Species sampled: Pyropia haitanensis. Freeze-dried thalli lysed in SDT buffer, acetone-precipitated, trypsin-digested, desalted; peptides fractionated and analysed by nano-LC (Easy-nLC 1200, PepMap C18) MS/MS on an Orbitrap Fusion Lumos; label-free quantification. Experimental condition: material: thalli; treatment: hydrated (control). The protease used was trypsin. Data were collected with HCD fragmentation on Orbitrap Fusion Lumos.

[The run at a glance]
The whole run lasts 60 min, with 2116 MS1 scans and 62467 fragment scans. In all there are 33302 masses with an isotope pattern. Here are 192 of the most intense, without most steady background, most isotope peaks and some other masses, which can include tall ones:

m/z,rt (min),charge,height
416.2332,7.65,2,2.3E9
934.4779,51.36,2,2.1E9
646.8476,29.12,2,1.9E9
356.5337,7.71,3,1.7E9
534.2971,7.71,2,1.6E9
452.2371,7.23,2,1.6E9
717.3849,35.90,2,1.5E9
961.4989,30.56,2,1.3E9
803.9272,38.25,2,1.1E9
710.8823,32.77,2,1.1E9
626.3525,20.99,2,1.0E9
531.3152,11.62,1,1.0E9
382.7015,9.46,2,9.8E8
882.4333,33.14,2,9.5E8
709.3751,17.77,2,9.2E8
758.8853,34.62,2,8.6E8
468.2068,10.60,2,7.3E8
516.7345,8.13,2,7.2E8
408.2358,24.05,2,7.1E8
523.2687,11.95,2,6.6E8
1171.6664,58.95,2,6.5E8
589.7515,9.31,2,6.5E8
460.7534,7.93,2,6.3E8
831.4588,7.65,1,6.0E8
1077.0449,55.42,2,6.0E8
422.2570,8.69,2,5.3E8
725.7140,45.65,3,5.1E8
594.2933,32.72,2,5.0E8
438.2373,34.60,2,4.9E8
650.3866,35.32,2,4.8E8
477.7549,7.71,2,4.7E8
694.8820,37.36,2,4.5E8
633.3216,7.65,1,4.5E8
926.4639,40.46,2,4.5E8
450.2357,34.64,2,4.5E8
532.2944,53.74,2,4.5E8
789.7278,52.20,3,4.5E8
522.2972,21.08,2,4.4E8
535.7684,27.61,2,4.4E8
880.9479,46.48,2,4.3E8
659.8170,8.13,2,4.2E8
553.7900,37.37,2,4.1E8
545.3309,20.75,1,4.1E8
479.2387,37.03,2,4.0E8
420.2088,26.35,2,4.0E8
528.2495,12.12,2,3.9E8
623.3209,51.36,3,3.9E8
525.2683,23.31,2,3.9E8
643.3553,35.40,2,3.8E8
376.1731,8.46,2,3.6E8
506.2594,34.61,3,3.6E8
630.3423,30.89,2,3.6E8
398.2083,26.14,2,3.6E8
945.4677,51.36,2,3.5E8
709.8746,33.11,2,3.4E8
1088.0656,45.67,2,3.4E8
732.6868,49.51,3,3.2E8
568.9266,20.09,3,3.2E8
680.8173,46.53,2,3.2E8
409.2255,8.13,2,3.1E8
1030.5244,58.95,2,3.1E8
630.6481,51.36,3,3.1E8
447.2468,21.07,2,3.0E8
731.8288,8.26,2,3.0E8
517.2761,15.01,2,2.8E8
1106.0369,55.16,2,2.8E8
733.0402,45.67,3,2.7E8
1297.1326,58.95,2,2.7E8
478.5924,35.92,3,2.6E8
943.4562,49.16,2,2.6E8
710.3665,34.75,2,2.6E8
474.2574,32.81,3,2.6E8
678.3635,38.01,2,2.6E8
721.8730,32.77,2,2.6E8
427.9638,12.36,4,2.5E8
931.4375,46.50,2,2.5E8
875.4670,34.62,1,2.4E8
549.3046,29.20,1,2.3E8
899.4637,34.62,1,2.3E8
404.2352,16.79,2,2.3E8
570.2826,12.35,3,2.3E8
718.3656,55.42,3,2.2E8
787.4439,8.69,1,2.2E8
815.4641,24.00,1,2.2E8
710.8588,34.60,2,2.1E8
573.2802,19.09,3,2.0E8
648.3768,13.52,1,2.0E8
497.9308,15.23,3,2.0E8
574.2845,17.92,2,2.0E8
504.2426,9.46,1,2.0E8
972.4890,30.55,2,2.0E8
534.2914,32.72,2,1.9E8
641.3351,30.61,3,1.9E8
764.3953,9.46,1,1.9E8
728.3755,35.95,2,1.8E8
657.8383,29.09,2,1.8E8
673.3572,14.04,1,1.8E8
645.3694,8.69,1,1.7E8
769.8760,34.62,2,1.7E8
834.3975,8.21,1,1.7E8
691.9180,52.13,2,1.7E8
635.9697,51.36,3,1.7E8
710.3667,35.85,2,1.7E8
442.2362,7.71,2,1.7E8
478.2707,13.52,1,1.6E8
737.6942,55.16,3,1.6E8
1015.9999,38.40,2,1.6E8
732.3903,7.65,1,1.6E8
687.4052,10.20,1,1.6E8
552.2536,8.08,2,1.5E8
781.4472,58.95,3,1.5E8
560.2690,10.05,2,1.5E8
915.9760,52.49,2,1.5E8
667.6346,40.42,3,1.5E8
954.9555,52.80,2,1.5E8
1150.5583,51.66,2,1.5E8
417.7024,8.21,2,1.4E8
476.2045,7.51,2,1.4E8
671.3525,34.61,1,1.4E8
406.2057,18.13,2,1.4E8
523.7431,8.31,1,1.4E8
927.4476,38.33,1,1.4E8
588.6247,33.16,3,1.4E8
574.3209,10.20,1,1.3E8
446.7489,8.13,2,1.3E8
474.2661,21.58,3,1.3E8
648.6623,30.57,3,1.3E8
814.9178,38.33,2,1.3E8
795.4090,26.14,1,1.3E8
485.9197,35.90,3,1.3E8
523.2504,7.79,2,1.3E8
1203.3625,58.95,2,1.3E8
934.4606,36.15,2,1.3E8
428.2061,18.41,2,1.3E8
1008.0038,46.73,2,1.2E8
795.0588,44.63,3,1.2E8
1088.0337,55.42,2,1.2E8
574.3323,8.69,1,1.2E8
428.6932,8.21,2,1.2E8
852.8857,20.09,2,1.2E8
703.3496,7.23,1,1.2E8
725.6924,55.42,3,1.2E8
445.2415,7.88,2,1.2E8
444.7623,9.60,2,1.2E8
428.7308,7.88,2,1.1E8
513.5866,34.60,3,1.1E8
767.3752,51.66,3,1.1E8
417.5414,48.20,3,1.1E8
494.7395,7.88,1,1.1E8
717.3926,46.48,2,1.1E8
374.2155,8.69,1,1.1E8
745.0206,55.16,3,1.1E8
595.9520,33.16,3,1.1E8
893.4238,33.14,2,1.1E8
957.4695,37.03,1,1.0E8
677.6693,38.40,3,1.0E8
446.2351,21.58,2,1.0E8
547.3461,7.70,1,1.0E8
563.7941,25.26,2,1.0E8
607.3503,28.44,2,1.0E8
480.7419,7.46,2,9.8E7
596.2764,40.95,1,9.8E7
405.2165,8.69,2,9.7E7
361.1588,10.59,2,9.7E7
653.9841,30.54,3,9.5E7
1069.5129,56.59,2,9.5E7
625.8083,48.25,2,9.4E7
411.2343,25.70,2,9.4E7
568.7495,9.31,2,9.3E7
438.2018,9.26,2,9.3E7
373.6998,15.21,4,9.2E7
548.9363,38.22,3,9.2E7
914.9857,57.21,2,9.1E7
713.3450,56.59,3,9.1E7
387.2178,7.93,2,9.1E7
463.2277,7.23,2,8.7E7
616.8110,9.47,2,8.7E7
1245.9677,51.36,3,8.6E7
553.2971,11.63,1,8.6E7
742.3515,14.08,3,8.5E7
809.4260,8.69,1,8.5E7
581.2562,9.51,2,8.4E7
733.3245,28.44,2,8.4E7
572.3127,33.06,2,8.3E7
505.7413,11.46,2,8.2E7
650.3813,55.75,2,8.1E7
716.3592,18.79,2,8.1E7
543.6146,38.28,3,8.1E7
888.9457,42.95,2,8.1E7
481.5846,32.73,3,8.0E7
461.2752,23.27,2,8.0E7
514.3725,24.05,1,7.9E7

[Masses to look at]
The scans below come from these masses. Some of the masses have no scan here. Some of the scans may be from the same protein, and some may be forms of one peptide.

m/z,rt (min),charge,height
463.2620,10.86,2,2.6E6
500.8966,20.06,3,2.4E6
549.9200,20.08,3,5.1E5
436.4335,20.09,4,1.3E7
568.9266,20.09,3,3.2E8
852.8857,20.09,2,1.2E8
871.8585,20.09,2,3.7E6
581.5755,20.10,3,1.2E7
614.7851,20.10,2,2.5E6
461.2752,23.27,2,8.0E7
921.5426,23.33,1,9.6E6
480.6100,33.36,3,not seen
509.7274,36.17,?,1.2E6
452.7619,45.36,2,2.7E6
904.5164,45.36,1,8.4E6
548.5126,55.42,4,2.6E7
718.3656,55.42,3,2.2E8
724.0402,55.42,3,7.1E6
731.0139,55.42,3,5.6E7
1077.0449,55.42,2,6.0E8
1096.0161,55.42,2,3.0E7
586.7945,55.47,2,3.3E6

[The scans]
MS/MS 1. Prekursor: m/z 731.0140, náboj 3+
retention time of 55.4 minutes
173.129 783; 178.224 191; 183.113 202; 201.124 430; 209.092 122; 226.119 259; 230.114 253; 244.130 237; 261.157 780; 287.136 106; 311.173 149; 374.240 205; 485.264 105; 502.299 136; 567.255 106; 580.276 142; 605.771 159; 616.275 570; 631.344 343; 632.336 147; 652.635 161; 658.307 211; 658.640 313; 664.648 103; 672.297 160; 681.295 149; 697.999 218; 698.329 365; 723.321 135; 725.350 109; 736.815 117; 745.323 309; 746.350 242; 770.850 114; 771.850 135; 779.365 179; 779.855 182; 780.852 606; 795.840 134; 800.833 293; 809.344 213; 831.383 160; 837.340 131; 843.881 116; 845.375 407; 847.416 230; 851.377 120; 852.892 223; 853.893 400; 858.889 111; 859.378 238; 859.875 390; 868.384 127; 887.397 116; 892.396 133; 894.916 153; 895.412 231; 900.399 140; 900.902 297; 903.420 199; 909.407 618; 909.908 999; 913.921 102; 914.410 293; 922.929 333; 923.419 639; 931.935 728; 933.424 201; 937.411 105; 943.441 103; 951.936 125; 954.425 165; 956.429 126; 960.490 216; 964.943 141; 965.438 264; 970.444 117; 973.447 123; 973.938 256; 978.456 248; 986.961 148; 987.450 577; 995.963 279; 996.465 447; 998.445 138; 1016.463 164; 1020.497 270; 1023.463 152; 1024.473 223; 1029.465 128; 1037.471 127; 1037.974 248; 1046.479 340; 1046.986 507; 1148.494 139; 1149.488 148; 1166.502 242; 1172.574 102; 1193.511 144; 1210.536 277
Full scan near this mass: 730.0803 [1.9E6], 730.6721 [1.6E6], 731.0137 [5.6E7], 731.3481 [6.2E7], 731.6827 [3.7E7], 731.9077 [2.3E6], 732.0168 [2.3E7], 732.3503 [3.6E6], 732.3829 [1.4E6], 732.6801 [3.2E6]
Annotated peaks: 261.157 is y2 +NK, 374.240 is y3 +I, 502.299 is y4 +Q, 631.344 is y5 +E, 847.416 is y7 +TD, 960.490 is y8 +L, 1210.536 is y10 +PD(ca), 605.771 is y10++, 779.365 is y13++ +SFL, 852.892 is y14++ +F, 903.420 is y15++ +T, 931.935 is y16++ +G, 995.963 is y17++ +Q, 1046.479 is y18++ +T, 201.124 is b2 +VT, 244.130 is y2-NH3, 485.264 is y4-NH3, 1193.511 is y10-NH3, 770.850 is y13-NH3++, 843.881 is y14-H2O++, 894.916 is y15-NH3++, 922.929 is y16-H2O++, 923.419 is y16-NH3++, 986.961 is y17-H2O++, 987.450 is y17-NH3++, 1037.471 is y18-H2O++, 1037.974 is y18-NH3++, 183.113 is b2-H2O, 311.173 is b3-H2O, 173.129 is a2, 725.350 is parent-NH3+++, 287.136 is int(TQG), 895.412 is y15-NH3++ iso1, 996.465 is y17++ iso1, 1046.986 is y18++ iso1
Potential peptides:
1) VTQGTFSFLPDLTDEQINK, carrying a calcium ion in place of two protons (+37.947 Da) at an undetermined site: 90%
Protein: Ribulose bisphosphate carboxylase small subunit (rbcS, Q760R4, Pyropia haitanensis)

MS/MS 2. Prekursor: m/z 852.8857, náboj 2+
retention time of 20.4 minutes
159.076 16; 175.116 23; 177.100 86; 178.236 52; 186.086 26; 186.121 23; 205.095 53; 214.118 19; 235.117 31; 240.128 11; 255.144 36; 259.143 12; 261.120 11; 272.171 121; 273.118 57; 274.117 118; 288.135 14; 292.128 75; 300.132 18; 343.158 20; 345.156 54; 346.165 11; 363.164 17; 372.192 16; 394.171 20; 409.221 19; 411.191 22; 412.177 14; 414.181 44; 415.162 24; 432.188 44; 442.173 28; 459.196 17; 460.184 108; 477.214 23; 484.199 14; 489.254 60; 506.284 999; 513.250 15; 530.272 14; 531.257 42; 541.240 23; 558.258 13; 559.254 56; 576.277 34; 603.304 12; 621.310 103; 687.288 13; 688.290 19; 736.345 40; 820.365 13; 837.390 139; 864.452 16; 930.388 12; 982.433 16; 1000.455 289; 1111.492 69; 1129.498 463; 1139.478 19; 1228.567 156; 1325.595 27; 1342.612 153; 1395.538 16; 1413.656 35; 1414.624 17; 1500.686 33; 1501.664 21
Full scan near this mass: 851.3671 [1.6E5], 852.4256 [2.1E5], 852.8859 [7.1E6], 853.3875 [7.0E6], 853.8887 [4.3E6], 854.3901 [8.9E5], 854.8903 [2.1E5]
Annotated peaks: 175.116 is y1 +R, 272.171 is y2 +P, 506.284 is y4 +PH, 621.310 is y5 +D, 736.345 is y6 +D, 837.390 is y7 +T, 1000.455 is y8 +Y, 1129.498 is y9 +E, 1228.567 is y10 +V, 1342.612 is y11 +N, 1413.656 is y12 +A, 1500.686 is y13 +S, 205.095 is b2 +GF, 292.128 is b3 +S, 363.164 is b4 +A, 477.214 is b5 +N, 576.277 is b6 +V, 255.144 is y2-NH3, 489.254 is y4-NH3, 603.304 is y5-H2O, 820.365 is y7-NH3, 982.433 is y8-H2O, 1111.492 is y9-H2O, 1325.595 is y11-NH3, 274.117 is b3-H2O, 345.156 is b4-H2O, 459.196 is b5-H2O, 460.184 is b5-NH3, 558.258 is b6-H2O, 559.254 is b6-NH3, 688.290 is b7-NH3, 177.100 is a2, 159.076 is int(SA), 214.118 is int(NV), 273.118 is int(SAN), 372.192 is int(SANV)
Potential peptides:
1) GFSANVEYTDDPHPR: 99%
Protein: Ribulose bisphosphate carboxylase small subunit (rbcS, Q760R4, Pyropia haitanensis)

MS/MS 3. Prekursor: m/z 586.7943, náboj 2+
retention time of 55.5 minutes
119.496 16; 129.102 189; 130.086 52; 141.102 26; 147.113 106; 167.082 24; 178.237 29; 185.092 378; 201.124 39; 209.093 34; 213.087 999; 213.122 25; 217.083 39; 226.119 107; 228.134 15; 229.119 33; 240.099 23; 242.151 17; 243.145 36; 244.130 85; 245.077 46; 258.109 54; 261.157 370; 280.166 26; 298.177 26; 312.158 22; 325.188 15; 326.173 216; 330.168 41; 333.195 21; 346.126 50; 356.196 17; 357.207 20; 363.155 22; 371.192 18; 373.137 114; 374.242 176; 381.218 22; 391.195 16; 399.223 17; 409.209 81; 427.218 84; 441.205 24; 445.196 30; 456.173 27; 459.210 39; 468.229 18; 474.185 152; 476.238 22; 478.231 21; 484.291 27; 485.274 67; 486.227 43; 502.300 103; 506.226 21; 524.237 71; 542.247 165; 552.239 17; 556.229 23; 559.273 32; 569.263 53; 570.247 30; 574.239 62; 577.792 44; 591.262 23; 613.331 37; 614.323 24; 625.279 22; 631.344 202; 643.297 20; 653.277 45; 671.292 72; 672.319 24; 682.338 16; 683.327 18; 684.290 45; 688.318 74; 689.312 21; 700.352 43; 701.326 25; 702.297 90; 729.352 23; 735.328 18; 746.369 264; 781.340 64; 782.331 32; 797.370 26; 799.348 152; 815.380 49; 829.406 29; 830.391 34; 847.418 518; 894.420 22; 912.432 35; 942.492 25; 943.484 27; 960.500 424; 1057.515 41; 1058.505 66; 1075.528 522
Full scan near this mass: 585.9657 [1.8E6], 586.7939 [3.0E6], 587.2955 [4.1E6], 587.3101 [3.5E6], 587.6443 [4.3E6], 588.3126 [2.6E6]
Compared with scan 1, the neutral mass is about 1018.45 Da lighter. Recurring here: scan 1's y2, y3, y4, y5, y7 and y8.
Annotated peaks: 147.113 is y1 +K, 261.157 is y2 +N, 374.242 is y3 +I, 502.300 is y4 +Q, 631.344 is y5 +E, 746.369 is y6 +D, 847.418 is y7 +T, 960.500 is y8 +L, 1075.528 is y9 +D, 213.087 is b2 +PD, 326.173 is b3 +L, 427.218 is b4 +T, 542.247 is b5 +D, 671.292 is b6 +E, 799.348 is b7 +Q, 912.432 is b8 +I, 129.102 is y1-H2O, 130.086 is y1-NH3, 243.145 is y2-H2O, 244.130 is y2-NH3, 484.291 is y4-H2O, 485.274 is y4-NH3, 613.331 is y5-H2O, 829.406 is y7-H2O, 830.391 is y7-NH3, 942.492 is y8-H2O, 943.484 is y8-NH3, 1057.515 is y9-H2O, 1058.505 is y9-NH3, 409.209 is b4-H2O, 524.237 is b5-H2O, 653.277 is b6-H2O, 781.340 is b7-H2O, 894.420 is b8-H2O, 185.092 is a2, 298.177 is a3, 399.223 is a4, 643.297 is a6, 577.792 is parent-H2O++, 201.124 is int(DL-CO), 217.083 is int(TD), 228.134 is int(IN), 229.119 is int(DL), 240.099 is int(EQ-H2O), 242.151 is int(QI), 245.077 is int(DE), 258.109 is int(EQ), 312.158 is int(DLT-H2O), 330.168 is int(DLT), 346.126 is int(TDE), 356.196 is int(QIN), 371.192 is int(EQI), 373.137 is int(DEQ), 445.196 is int(DLTD), 459.210 is int(LTDE), 474.185 is int(TDEQ)
Potential peptides:
1) PDLTDEQINK: 99%
Protein: Ribulose bisphosphate carboxylase small subunit (rbcS, Q760R4, Pyropia haitanensis)

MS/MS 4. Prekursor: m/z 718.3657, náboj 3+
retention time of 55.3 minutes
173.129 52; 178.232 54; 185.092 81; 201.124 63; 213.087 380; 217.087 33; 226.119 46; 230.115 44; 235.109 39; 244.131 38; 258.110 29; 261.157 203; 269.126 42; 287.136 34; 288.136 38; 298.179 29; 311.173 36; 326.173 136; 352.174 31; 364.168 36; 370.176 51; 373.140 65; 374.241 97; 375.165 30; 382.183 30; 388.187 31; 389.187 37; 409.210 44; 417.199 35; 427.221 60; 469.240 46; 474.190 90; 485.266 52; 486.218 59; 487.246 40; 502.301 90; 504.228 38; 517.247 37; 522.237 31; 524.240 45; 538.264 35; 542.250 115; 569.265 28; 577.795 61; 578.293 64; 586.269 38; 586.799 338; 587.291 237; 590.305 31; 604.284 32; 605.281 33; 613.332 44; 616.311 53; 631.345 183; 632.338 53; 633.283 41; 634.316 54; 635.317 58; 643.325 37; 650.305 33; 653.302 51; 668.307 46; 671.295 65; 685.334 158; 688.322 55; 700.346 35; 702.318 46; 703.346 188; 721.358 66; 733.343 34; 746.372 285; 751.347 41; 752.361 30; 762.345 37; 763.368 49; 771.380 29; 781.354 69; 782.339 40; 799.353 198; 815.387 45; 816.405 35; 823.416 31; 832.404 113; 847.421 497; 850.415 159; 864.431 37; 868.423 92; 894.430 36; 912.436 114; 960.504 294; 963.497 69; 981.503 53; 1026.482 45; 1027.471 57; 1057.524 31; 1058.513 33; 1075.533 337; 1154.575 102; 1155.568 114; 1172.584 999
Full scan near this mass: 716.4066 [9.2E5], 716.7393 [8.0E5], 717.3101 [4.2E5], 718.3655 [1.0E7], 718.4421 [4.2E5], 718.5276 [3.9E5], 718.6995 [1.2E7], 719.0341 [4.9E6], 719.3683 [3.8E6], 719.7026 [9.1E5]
Compared with scan 1, this peptide measures about 37.94 Da lighter. Shared peaks include scan 1's b2, y2, y3, y4, y5, y7 and y8. Moved by the same mass, divided by the ion's charge: scan 1's y10 to 1172.584, y10++ to 586.799.
Annotated peaks: 261.157 is y2 +NK, 374.241 is y3 +I, 502.301 is y4 +Q, 631.345 is y5 +E, 746.372 is y6 +D, 847.421 is y7 +T, 960.504 is y8 +L, 1075.533 is y9 +D, 538.264 is y9++, 1172.584 is y10 +P, 586.799 is y10++, 201.124 is b2 +VT, 487.246 is b5 +QGT, 634.316 is b6 +F, 721.358 is b7 +S, 868.423 is b8 +F, 981.503 is b9 +L, 244.131 is y2-NH3, 613.332 is y5-H2O, 1057.524 is y9-H2O, 1058.513 is y9-NH3, 1154.575 is y10-H2O, 1155.568 is y10-NH3, 577.795 is y10-H2O++, 311.173 is b3-H2O, 469.240 is b5-H2O, 616.311 is b6-H2O, 703.346 is b7-H2O, 850.415 is b8-H2O, 963.497 is b9-H2O, 173.129 is a2, 185.092 is int(PD-CO), 213.087 is int(PD), 230.115 is int(TQ), 235.109 is int(FS), 258.110 is int(EQ), 269.126 is int(TQG-H2O), 287.136 is int(TQG), 326.173 is int(LPD), 373.140 is int(DEQ), 388.187 is int(TQGT), 427.221 is int(PDLT), 486.218 is int(DEQI), 542.250 is int(PDLTD), 671.295 is int(PDLTDE), 578.293 is y10-H2O++ iso1
Potential peptides:
1) VTQGTFSFLPDLTDEQINK: 99%
Protein: Ribulose bisphosphate carboxylase small subunit (rbcS, Q760R4, Pyropia haitanensis)

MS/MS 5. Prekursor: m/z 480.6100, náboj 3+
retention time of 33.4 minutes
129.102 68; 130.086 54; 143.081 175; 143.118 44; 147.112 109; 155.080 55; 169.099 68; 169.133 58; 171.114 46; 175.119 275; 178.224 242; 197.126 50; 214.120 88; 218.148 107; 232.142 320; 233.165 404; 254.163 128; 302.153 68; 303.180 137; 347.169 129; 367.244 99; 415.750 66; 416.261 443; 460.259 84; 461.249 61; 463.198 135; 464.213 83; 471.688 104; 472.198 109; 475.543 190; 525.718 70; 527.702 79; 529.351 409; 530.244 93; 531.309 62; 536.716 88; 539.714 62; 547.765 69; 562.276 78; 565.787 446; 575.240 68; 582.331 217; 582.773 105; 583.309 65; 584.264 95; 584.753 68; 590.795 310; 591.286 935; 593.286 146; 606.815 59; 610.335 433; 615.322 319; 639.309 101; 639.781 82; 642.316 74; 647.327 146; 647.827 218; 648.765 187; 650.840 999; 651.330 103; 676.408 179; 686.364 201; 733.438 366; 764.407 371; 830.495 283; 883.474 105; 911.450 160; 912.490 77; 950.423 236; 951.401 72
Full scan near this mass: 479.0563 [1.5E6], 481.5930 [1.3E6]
Annotated peaks: 175.119 is y1 +R, 303.180 is y2 +Q, 416.261 is y3 +L, 529.351 is y4 +L, 676.408 is y5 +F, 733.438 is y6 +G, 830.495 is y7 +P, 415.750 is y7++, 254.163 is b2 +RP, 367.244 is b3 +I, 610.335 is b5 +NE, 764.407 is b7 +PG, 232.142 is b4-H2O++, 302.153 is int(PGF)
Potential peptides:
1) RPINEPGFLLQR: 99%
Protein: Ribulose bisphosphate carboxylase small subunit (rbcS, Q760R4, Pyropia haitanensis)

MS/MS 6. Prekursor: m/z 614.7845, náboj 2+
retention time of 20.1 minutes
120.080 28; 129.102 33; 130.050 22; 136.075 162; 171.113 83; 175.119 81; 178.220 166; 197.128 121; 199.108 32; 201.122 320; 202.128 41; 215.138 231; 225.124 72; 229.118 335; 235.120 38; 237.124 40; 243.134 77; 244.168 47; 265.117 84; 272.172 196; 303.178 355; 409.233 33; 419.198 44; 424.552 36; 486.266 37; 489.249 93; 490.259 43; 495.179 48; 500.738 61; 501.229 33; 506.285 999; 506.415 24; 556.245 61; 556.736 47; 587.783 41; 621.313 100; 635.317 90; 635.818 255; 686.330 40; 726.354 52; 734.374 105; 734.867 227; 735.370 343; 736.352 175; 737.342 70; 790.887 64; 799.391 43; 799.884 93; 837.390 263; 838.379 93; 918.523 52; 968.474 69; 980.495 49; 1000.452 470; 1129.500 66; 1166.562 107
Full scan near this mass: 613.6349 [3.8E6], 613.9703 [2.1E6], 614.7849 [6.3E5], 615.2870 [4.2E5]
Relative to scan 2, this peptide measures about 476.20 Da lighter. The two peak together, so the shorter may have broken off the longer in the ion source. Shared peaks include that scan's y1, y2, y4, y5, y6, y7, y8 and y9.
Annotated peaks: 175.119 is y1 +R, 272.172 is y2 +P, 409.233 is y3 +H, 506.285 is y4 +P, 621.313 is y5 +D, 736.352 is y6 +D, 837.390 is y7 +T, 419.198 is y7++, 1000.452 is y8 +Y, 500.738 is y8++, 1129.500 is y9 +E, 229.118 is b2 +VE, 556.245 is y9-H2O++, 556.736 is y9-NH3++, 201.122 is a2, 235.120 is int(PH), 237.124 is int(YT-CO), 265.117 is int(YT), 136.075 is imm Y, 202.128 is a2 iso1
Potential peptides:
1) VEYTDDPHPR: 99%
Protein: Ribulose bisphosphate carboxylase small subunit (rbcS, Q760R4, Pyropia haitanensis)

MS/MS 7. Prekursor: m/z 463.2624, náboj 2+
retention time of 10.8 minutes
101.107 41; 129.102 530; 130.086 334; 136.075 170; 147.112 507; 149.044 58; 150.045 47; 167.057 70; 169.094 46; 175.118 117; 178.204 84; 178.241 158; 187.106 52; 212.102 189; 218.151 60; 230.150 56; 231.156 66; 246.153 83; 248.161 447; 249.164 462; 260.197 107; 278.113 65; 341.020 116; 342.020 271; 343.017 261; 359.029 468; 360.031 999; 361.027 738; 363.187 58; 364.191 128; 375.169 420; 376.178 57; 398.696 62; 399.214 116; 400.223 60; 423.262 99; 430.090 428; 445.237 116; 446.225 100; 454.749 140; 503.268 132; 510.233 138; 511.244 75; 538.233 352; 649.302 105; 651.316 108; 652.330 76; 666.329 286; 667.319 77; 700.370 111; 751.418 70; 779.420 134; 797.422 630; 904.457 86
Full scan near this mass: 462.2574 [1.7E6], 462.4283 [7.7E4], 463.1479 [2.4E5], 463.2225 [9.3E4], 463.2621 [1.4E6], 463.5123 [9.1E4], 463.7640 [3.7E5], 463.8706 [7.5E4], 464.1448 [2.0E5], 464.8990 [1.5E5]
Annotated peaks: 147.112 is y1 +K, 260.197 is y2 +I, 423.262 is y3 +Y, 700.370 is y5 +NY, 797.422 is y6 +P, 399.214 is y6++, 503.268 is b4, 666.329 is b5 +Y, 779.420 is b6 +I, 129.102 is y1-H2O, 130.086 is y1-NH3, 649.302 is b5-NH3, 101.107 is a1, 751.418 is a6, 454.749 is parent-NH3++, 375.169 is int(PNY), 538.233 is int(PNYY), 651.316 is int(PNYYI), 136.075 is imm Y
Potential peptides:
1) KPNYYIK: 98%
Protein: Ribulose bisphosphate carboxylase small subunit (rbcS, Q760R4, Pyropia haitanensis)

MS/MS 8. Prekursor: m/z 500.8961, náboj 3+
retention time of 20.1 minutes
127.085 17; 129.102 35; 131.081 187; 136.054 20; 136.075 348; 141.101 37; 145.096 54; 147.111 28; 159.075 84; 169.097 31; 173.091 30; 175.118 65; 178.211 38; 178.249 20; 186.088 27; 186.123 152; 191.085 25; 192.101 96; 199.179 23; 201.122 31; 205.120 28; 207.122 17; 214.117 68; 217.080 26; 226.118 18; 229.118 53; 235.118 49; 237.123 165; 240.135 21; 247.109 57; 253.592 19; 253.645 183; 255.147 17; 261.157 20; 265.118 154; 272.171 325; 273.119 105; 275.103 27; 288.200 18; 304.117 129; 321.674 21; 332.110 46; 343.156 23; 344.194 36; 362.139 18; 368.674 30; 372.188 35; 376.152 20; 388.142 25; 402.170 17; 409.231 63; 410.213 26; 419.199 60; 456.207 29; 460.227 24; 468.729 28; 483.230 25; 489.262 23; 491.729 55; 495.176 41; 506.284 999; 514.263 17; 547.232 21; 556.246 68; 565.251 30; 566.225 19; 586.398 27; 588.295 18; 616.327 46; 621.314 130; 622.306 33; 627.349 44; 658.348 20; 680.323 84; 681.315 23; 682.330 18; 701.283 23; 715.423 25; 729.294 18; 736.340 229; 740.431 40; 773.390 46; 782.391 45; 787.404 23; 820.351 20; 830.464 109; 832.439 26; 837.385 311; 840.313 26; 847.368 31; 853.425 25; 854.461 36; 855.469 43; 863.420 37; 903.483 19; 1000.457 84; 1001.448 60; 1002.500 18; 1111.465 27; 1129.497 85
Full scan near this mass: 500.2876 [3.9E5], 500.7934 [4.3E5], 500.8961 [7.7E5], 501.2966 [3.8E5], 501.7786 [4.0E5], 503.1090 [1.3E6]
Against scan 2, this peptide measures about 204.09 Da lighter. The two peak together, so the shorter may have broken off the longer in the ion source. The peaks in common include scan 2's y1, y2, y4, y5, y6, y7, y8 and y9. Moved by the same mass: scan 2's b4 to 159.075 (b2 here), b5 to 273.119 (b3 here), b6 to 372.188 (b4 here).
Annotated peaks: 175.118 is y1 +R, 272.171 is y2 +P, 409.231 is y3 +H, 205.120 is y3++, 506.284 is y4 +P, 253.645 is y4++, 621.314 is y5 +D, 736.340 is y6 +D, 368.674 is y6++, 837.385 is y7 +T, 419.199 is y7++, 1000.457 is y8 +Y, 1129.497 is y9 +E, 565.251 is y9++, 159.075 is b2 +SA, 273.119 is b3 +N, 372.188 is b4 +V, 255.147 is y2-NH3, 489.262 is y4-NH3, 820.351 is y7-NH3, 491.729 is y8-H2O++, 1111.465 is y9-H2O, 556.246 is y9-H2O++, 131.081 is a2, 344.194 is a4, 186.088 is int(AN), 186.123 is int(NV-CO), 201.122 is int(VE-CO), 214.117 is int(NV), 229.118 is int(VE), 235.118 is int(PH), 237.123 is int(YT-CO), 247.109 is int(YT-H2O), 265.118 is int(YT), 332.110 is int(TDD), 495.176 is int(YTDD), 136.075 is imm Y
Potential peptides:
1) SANVEYTDDPHPR: 99%
Protein: Ribulose bisphosphate carboxylase small subunit (rbcS, Q760R4, Pyropia haitanensis)

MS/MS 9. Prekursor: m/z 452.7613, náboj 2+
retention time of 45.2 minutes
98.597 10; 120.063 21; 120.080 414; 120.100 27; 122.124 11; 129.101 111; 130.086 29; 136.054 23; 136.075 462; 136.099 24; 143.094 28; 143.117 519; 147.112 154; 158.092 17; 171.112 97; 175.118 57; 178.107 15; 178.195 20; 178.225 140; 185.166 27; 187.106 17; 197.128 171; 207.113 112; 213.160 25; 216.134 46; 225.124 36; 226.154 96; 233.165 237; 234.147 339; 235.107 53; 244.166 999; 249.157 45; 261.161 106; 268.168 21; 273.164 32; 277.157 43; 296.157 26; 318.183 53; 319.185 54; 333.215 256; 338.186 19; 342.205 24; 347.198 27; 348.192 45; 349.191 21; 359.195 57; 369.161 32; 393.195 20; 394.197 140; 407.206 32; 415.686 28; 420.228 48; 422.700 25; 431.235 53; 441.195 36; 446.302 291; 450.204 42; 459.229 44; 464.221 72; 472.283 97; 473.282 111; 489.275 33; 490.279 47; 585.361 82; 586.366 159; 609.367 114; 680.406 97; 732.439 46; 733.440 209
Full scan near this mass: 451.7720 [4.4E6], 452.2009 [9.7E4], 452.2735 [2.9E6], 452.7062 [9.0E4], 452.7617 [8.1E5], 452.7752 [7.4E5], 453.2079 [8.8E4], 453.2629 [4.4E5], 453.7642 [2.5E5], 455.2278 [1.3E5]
Annotated peaks: 147.112 is y1 +K, 234.147 is y2 +S, 333.215 is y3 +V, 446.302 is y4 +I, 609.367 is y5 +Y, 680.406 is y6 +A, 225.124 is b2 +(pyro)-QL, 296.157 is b3 +A, 459.229 is b4 +Y, 130.086 is y1-NH3, 216.134 is y2-H2O, 207.113 is b2-H2O, 197.128 is a2, 268.168 is a3, 431.235 is a4, 348.192 is int(LAY), 136.075 is imm Y
Potential peptides:
1) (pyro)-QLAYIVSK: 99%
Protein: Ribulose bisphosphate carboxylase small subunit (rbcS, Q760R4, Pyropia haitanensis)

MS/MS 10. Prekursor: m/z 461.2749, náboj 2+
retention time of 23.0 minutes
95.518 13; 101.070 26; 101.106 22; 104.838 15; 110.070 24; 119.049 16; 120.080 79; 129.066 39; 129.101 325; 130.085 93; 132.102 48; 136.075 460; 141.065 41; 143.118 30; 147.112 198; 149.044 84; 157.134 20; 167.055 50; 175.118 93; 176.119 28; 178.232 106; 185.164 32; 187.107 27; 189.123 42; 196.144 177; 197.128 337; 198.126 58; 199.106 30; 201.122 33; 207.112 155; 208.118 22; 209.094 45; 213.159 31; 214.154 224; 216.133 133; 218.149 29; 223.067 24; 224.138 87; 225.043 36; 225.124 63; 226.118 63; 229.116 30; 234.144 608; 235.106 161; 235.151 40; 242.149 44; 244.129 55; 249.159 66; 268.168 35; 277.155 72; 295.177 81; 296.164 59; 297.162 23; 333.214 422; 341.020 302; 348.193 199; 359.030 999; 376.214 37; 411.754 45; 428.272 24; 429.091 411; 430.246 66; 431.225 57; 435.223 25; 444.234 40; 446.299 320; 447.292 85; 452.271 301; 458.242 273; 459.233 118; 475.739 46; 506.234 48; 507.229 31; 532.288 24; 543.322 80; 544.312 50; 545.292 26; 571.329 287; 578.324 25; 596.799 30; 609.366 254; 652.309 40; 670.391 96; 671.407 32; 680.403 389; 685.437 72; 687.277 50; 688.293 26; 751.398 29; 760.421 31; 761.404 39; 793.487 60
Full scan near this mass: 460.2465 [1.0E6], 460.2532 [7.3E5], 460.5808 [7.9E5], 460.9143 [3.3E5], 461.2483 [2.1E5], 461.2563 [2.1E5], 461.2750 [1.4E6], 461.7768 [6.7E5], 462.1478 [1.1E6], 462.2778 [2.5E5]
Against scan 9, the neutral mass is about 17.03 Da heavier. Recurring here: scan 9's y1, y2, y3, y4, y5 and y6. Moved by the same mass: that scan's b2 to 242.149.
Annotated peaks: 147.112 is y1 +K, 234.144 is y2 +S, 333.214 is y3 +V, 446.299 is y4 +I, 609.366 is y5 +Y, 680.403 is y6 +A, 793.487 is y7 +L, 242.149 is b2 +QL, 129.101 is y1-H2O, 130.085 is y1-NH3, 216.133 is y2-H2O, 224.138 is b2-H2O, 225.124 is b2-NH3, 295.177 is b3-H2O, 296.164 is b3-NH3, 458.242 is b4-H2O, 459.233 is b4-NH3, 571.329 is b5-H2O, 670.391 is b6-H2O, 101.070 is a1, 214.154 is a2, 452.271 is parent-H2O++, 185.164 is int(IV-CO), 187.107 is int(VS), 207.112 is int(AY-CO), 213.159 is int(IV), 235.106 is int(AY), 249.159 is int(YI-CO), 277.155 is int(YI), 348.193 is int(LAY), 101.106 is imm K, 136.075 is imm Y
Potential peptides:
1) QLAYIVSK: 99%
Protein: Ribulose bisphosphate carboxylase small subunit (rbcS, Q760R4, Pyropia haitanensis)

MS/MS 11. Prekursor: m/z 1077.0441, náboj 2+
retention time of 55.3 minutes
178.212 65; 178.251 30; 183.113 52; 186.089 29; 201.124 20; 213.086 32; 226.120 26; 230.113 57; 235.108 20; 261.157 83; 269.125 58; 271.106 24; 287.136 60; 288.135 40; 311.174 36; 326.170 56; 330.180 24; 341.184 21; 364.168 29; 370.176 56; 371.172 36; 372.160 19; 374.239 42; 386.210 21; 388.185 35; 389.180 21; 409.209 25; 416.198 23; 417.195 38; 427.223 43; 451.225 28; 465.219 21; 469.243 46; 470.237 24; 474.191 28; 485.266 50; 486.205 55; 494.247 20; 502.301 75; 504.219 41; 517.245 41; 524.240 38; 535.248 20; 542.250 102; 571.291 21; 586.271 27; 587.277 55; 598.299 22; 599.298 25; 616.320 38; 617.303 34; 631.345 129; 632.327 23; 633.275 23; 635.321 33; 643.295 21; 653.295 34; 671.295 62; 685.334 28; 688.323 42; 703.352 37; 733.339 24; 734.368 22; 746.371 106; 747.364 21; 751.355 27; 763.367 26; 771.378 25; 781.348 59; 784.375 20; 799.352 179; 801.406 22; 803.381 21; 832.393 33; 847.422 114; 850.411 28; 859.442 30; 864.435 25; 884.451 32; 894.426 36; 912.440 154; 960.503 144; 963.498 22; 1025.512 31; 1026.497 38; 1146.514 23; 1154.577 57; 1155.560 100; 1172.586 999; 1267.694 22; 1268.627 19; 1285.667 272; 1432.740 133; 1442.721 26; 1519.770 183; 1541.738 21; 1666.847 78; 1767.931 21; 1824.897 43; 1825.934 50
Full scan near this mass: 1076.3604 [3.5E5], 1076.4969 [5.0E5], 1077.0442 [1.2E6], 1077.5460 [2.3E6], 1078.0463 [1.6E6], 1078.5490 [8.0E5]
Same neutral mass as scan 4, at another charge and at about the same time. Recurring here: that scan's y2, y3, y4, y5, y6, y7, y8 and y10.
Annotated peaks: 261.157 is y2 +NK, 374.239 is y3 +I, 502.301 is y4 +Q, 631.345 is y5 +E, 746.371 is y6 +D, 847.422 is y7 +T, 960.503 is y8 +L, 1172.586 is y10 +PD, 1285.667 is y11 +L, 1432.740 is y12 +F, 1519.770 is y13 +S, 1666.847 is y14 +F, 884.451 is y15++ +T, 1824.897 is y16 +G, 201.124 is b2 +VT, 386.210 is b4 +QG, 1154.577 is y10-H2O, 1155.560 is y10-NH3, 183.113 is b2-H2O, 311.174 is b3-H2O, 469.243 is b5-H2O, 616.320 is b6-H2O, 617.303 is b6-NH3, 703.352 is b7-H2O, 850.411 is b8-H2O, 963.498 is b9-H2O, 186.089 is int(QG), 213.086 is int(PD), 230.113 is int(TQ), 235.108 is int(FS), 269.125 is int(TQG-H2O), 287.136 is int(TQG), 326.170 is int(LPD), 388.185 is int(TQGT), 427.223 is int(PDLT), 542.250 is int(PDLTD), 671.295 is int(PDLTDE)
Potential peptides:
1) VTQGTFSFLPDLTDEQINK: 99%
Protein: Ribulose bisphosphate carboxylase small subunit (rbcS, Q760R4, Pyropia haitanensis)

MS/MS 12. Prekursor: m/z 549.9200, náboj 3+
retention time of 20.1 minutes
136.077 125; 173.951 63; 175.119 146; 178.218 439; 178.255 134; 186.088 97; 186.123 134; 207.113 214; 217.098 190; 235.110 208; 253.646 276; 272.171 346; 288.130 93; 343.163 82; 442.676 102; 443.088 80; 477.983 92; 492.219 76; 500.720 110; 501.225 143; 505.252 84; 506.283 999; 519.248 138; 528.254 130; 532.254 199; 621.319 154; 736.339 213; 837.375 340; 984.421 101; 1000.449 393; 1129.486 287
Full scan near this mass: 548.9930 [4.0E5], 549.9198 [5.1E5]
Relative to scan 2, the neutral mass is about 57.02 Da lighter. Shared peaks include that scan's y1, y2, y4, y5, y6, y7, y8 and y9. Moved by the same mass: scan 2's b3 to 235.110 (b2 here), b6 to 519.248 (b5 here).
Annotated peaks: 175.119 is y1 +R, 272.171 is y2 +P, 506.283 is y4 +PH, 253.646 is y4++, 621.319 is y5 +D, 736.339 is y6 +D, 837.375 is y7 +T, 1000.449 is y8 +Y, 500.720 is y8++, 1129.486 is y9 +E, 235.110 is b2 +FS, 519.248 is b5 +ANV, 492.219 is y8-NH3++, 217.098 is b2-H2O, 288.130 is b3-H2O, 207.113 is a2, 186.088 is int(AN), 343.163 is int(NVE), 136.077 is imm Y
Potential peptides:
1) FSANVEYTDDPHPR: 99%
Protein: Ribulose bisphosphate carboxylase small subunit (rbcS, Q760R4, Pyropia haitanensis)

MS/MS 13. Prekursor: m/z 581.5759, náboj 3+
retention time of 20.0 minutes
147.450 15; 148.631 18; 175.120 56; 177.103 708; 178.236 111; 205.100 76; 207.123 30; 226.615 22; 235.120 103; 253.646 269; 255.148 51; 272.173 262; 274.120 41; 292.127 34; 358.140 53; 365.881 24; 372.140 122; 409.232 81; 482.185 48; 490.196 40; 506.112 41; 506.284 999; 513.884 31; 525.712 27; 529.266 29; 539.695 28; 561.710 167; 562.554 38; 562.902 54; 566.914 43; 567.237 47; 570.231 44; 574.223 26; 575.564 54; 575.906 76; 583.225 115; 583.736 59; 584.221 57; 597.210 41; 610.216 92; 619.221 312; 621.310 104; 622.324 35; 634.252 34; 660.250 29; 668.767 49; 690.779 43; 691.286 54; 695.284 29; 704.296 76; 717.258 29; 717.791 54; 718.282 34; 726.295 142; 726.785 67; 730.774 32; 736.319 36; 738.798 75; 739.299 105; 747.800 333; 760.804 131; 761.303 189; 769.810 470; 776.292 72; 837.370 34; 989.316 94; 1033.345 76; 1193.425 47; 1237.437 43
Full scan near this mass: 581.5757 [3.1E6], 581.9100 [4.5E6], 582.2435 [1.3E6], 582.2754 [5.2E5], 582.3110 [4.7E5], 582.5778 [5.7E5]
Against scan 2, the neutral mass is about 37.95 Da heavier. Shared peaks include scan 2's b2, b3, y1, y2, y4 and y5.
Annotated peaks: 175.120 is y1 +R, 272.173 is y2 +P, 409.232 is y3 +H, 506.284 is y4 +P, 253.646 is y4++, 621.310 is y5 +D, 837.370 is y7 +TD, 584.221 is y9++ +E(ca)Y, 690.779 is y11++ +NV, 726.295 is y12++ +A, 769.810 is y13++ +S, 205.100 is b2 +GF, 292.127 is b3 +S, 1237.437 is b11, 255.148 is y2-NH3, 717.791 is y12-NH3++, 760.804 is y13-H2O++, 761.303 is y13-NH3++, 274.120 is b3-H2O, 776.292 is b14-NH3++, 177.103 is a2, 575.564 is parent-H2O+++, 575.906 is parent-NH3+++, 207.123 is int(PH-CO), 235.120 is int(PH), 691.286 is y11++ iso1
Potential peptides:
1) GFSANVEYTDDPHPR with a calcium ion in place of two protons (+37.947 Da); the site is not settled: 90%
Protein: Ribulose bisphosphate carboxylase small subunit (rbcS, Q760R4, Pyropia haitanensis)

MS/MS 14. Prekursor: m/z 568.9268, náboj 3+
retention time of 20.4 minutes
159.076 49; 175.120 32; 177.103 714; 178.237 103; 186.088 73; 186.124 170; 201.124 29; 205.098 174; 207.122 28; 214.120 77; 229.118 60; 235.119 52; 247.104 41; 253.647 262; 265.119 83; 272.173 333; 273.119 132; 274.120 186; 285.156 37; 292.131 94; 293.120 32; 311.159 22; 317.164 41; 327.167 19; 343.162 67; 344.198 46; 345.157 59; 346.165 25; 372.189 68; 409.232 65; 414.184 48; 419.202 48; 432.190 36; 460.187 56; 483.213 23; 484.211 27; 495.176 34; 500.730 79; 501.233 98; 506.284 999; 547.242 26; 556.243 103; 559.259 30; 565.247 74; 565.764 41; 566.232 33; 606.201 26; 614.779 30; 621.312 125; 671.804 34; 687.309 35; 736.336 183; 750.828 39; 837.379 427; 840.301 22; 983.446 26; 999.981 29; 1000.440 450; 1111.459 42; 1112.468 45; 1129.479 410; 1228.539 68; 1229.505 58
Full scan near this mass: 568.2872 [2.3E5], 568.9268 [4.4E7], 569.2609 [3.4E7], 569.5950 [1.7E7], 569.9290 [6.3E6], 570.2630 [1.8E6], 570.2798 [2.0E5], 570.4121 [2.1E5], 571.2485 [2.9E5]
The same neutral mass as scan 2, in a different charge state and at about the same time. The peaks in common include that scan's y1, y2, y4, y5, y6, y7, y8 and y9.
Annotated peaks: 175.120 is y1 +R, 272.173 is y2 +P, 409.232 is y3 +H, 506.284 is y4 +P, 253.647 is y4++, 621.312 is y5 +D, 311.159 is y5++, 736.336 is y6 +D, 837.379 is y7 +T, 419.202 is y7++, 1000.440 is y8 +Y, 500.730 is y8++, 1129.479 is y9 +E, 565.247 is y9++, 1228.539 is y10 +V, 614.779 is y10++, 671.804 is y11++ +N, 750.828 is y13++ +SA, 205.098 is b2 +GF, 292.131 is b3 +S, 1111.459 is y9-H2O, 1112.468 is y9-NH3, 556.243 is y9-H2O++, 274.120 is b3-H2O, 345.157 is b4-H2O, 460.187 is b5-NH3, 559.259 is b6-NH3, 687.309 is b7-H2O, 177.103 is a2, 159.076 is int(SA), 186.088 is int(AN), 186.124 is int(NV-CO), 201.124 is int(VE-CO), 214.120 is int(NV), 229.118 is int(VE), 235.119 is int(PH), 265.119 is int(YT), 273.119 is int(SAN), 285.156 is int(ANV), 343.162 is int(NVE), 372.189 is int(SANV), 495.176 is int(YTDD), 501.233 is y8++ iso1
Potential peptides:
1) GFSANVEYTDDPHPR: 99%
Protein: Ribulose bisphosphate carboxylase small subunit (rbcS, Q760R4, Pyropia haitanensis)

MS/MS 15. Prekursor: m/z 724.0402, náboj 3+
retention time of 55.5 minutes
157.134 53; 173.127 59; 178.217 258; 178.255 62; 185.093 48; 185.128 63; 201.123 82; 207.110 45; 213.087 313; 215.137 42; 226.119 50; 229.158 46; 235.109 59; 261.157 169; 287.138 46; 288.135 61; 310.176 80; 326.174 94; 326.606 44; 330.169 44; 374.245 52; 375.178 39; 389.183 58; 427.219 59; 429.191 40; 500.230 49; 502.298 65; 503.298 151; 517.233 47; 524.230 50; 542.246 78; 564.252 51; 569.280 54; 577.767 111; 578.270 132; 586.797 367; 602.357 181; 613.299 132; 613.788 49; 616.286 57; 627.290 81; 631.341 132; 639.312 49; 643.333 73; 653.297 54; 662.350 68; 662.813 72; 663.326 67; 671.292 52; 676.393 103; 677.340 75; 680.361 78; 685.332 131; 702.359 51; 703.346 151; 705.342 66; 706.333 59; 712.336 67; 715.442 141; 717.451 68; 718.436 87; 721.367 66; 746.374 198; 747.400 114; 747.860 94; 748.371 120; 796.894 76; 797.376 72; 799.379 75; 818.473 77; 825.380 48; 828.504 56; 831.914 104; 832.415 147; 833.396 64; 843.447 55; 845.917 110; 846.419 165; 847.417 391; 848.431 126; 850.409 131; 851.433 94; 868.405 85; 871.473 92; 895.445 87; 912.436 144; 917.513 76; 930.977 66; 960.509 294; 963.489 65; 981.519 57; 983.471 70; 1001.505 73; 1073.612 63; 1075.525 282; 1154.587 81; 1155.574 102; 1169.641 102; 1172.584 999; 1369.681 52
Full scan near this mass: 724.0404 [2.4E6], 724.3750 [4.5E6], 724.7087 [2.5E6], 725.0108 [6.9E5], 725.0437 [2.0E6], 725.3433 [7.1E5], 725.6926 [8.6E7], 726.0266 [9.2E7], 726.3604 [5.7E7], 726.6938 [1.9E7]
Annotated peaks: 261.157 is y2 +NK, 374.245 is y3 +I, 502.298 is y4 +Q, 631.341 is y5 +E, 746.374 is y6 +D, 847.417 is y7 +T, 960.509 is y8 +L, 1075.525 is y9 +D, 1172.584 is y10 +P, 586.797 is y10++, 643.333 is y11++ +L, 215.137 is b2 +LT, 1154.587 is y10-H2O, 1155.574 is y10-NH3, 578.270 is y10-NH3++, 326.174 is b3-NH3, 287.138 is int(TQG), 330.169 is int(DLT), 427.219 is int(PDLT), 542.246 is int(PDLTD), 671.292 is int(PDLTDE), 503.298 is y4 iso1
Potential peptides:
1) LTQGTFSFLPDLTDEQINK as its M+3 isotope: 99%
Protein: a variant or close relative of Ribulose bisphosphate carboxylase small subunit (rbcS, Q760R4, Pyropia haitanensis)

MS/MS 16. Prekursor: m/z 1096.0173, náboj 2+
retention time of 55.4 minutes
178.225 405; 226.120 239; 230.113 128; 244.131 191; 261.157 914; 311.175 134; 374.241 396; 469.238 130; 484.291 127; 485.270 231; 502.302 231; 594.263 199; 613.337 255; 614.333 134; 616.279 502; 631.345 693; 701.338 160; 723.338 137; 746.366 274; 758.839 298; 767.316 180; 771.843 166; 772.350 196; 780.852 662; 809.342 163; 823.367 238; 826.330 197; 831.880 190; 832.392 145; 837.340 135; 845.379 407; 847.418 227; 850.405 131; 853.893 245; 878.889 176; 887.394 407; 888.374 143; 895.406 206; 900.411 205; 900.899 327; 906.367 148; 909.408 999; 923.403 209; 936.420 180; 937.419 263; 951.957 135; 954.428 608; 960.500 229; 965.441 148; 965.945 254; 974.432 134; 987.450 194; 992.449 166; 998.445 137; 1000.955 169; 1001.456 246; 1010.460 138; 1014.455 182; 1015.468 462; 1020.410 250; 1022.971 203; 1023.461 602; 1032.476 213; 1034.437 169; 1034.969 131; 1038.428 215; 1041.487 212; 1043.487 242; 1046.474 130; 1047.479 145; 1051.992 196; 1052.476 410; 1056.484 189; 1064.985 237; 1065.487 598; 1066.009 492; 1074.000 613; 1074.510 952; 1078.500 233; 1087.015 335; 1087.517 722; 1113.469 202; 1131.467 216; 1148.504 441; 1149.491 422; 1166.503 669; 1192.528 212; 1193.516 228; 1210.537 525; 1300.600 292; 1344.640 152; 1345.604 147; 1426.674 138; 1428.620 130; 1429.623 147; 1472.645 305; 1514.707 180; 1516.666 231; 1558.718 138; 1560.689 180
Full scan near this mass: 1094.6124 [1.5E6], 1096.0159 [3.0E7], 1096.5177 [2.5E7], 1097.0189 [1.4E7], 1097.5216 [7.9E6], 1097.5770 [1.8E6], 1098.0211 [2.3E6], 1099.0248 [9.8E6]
Same neutral mass as scan 1, in a different charge state and at about the same time. Recurring here: scan 1's y2, y3, y4, y5, y7, y8, y10 and y18++.
Annotated peaks: 261.157 is y2 +NK, 374.241 is y3 +I, 502.302 is y4 +Q, 631.345 is y5 +E, 746.366 is y6 +D, 847.418 is y7 +T, 960.500 is y8 +L, 1113.469 is y9 +D(ca), 1210.537 is y10 +P, 1046.474 is y18++, 1344.640 is b12, 1560.689 is b14 +TD, 244.131 is y2-NH3, 484.291 is y4-H2O, 485.270 is y4-NH3, 613.337 is y5-H2O, 1192.528 is y10-H2O, 1193.516 is y10-NH3, 923.403 is y16-NH3++, 987.450 is y17-NH3++, 311.175 is b3-H2O, 469.238 is b5-H2O, 850.405 is b8-H2O, 1428.620 is b13-NH3, 1087.015 is parent-H2O++, 1087.517 is parent-NH3++, 1429.623 is b13-NH3 iso1
Potential peptides:
1) VTQGTFSFLPDLTDEQINK and a calcium ion in place of two protons (+37.947 Da), position not fixed by the fragments: 90%
Protein: Ribulose bisphosphate carboxylase small subunit (rbcS, Q760R4, Pyropia haitanensis)

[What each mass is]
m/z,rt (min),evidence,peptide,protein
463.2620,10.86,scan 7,KPNYYIK,rbcS
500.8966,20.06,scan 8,SANVEYTDDPHPR,rbcS
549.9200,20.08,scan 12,FSANVEYTDDPHPR,rbcS
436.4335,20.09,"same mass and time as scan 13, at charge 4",GFSANVEYTDDPHPR with a calcium ion in place of two protons (+37.947 Da); the site is not settled,rbcS
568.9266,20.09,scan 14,GFSANVEYTDDPHPR,rbcS
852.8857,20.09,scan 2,GFSANVEYTDDPHPR,rbcS
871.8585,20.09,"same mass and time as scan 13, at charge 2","GFSANVEYTDDPHPR and a calcium ion in place of two protons (+37.947 Da), position not fixed by the fragments",rbcS
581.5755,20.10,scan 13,"GFSANVEYTDDPHPR, carrying a calcium ion in place of two protons (+37.947 Da) at an undetermined site",rbcS
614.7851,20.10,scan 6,VEYTDDPHPR,rbcS
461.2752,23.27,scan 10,QLAYIVSK,rbcS
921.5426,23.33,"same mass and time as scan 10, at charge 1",QLAYIVSK,rbcS
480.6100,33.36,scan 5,RPINEPGFLLQR,rbcS
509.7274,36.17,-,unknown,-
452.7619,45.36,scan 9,(pyro)-QLAYIVSK,rbcS
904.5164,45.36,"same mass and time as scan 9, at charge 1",(pyro)-QLAYIVSK,rbcS
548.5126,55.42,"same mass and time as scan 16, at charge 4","VTQGTFSFLPDLTDEQINK and a calcium ion in place of two protons (+37.947 Da), position not fixed by the fragments",rbcS
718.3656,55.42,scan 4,VTQGTFSFLPDLTDEQINK,rbcS
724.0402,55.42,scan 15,LTQGTFSFLPDLTDEQINK as its M+3 isotope,a variant or close relative of rbcS
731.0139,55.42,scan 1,"VTQGTFSFLPDLTDEQINK plus a calcium ion in place of two protons (+37.947 Da), site not determined",rbcS
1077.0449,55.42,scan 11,VTQGTFSFLPDLTDEQINK,rbcS
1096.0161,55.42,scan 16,VTQGTFSFLPDLTDEQINK with a calcium ion in place of two protons (+37.947 Da) (unlocalised),rbcS
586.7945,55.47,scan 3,PDLTDEQINK,rbcS

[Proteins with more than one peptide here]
- Scans 1, 2, 3, 4, 5, 6, 7, 8, 9, 10, 11, 12, 13, 14, 15 and 16: 10 peptides of Ribulose bisphosphate carboxylase small subunit (rbcS, Q760R4, Pyropia haitanensis) or of its close relatives.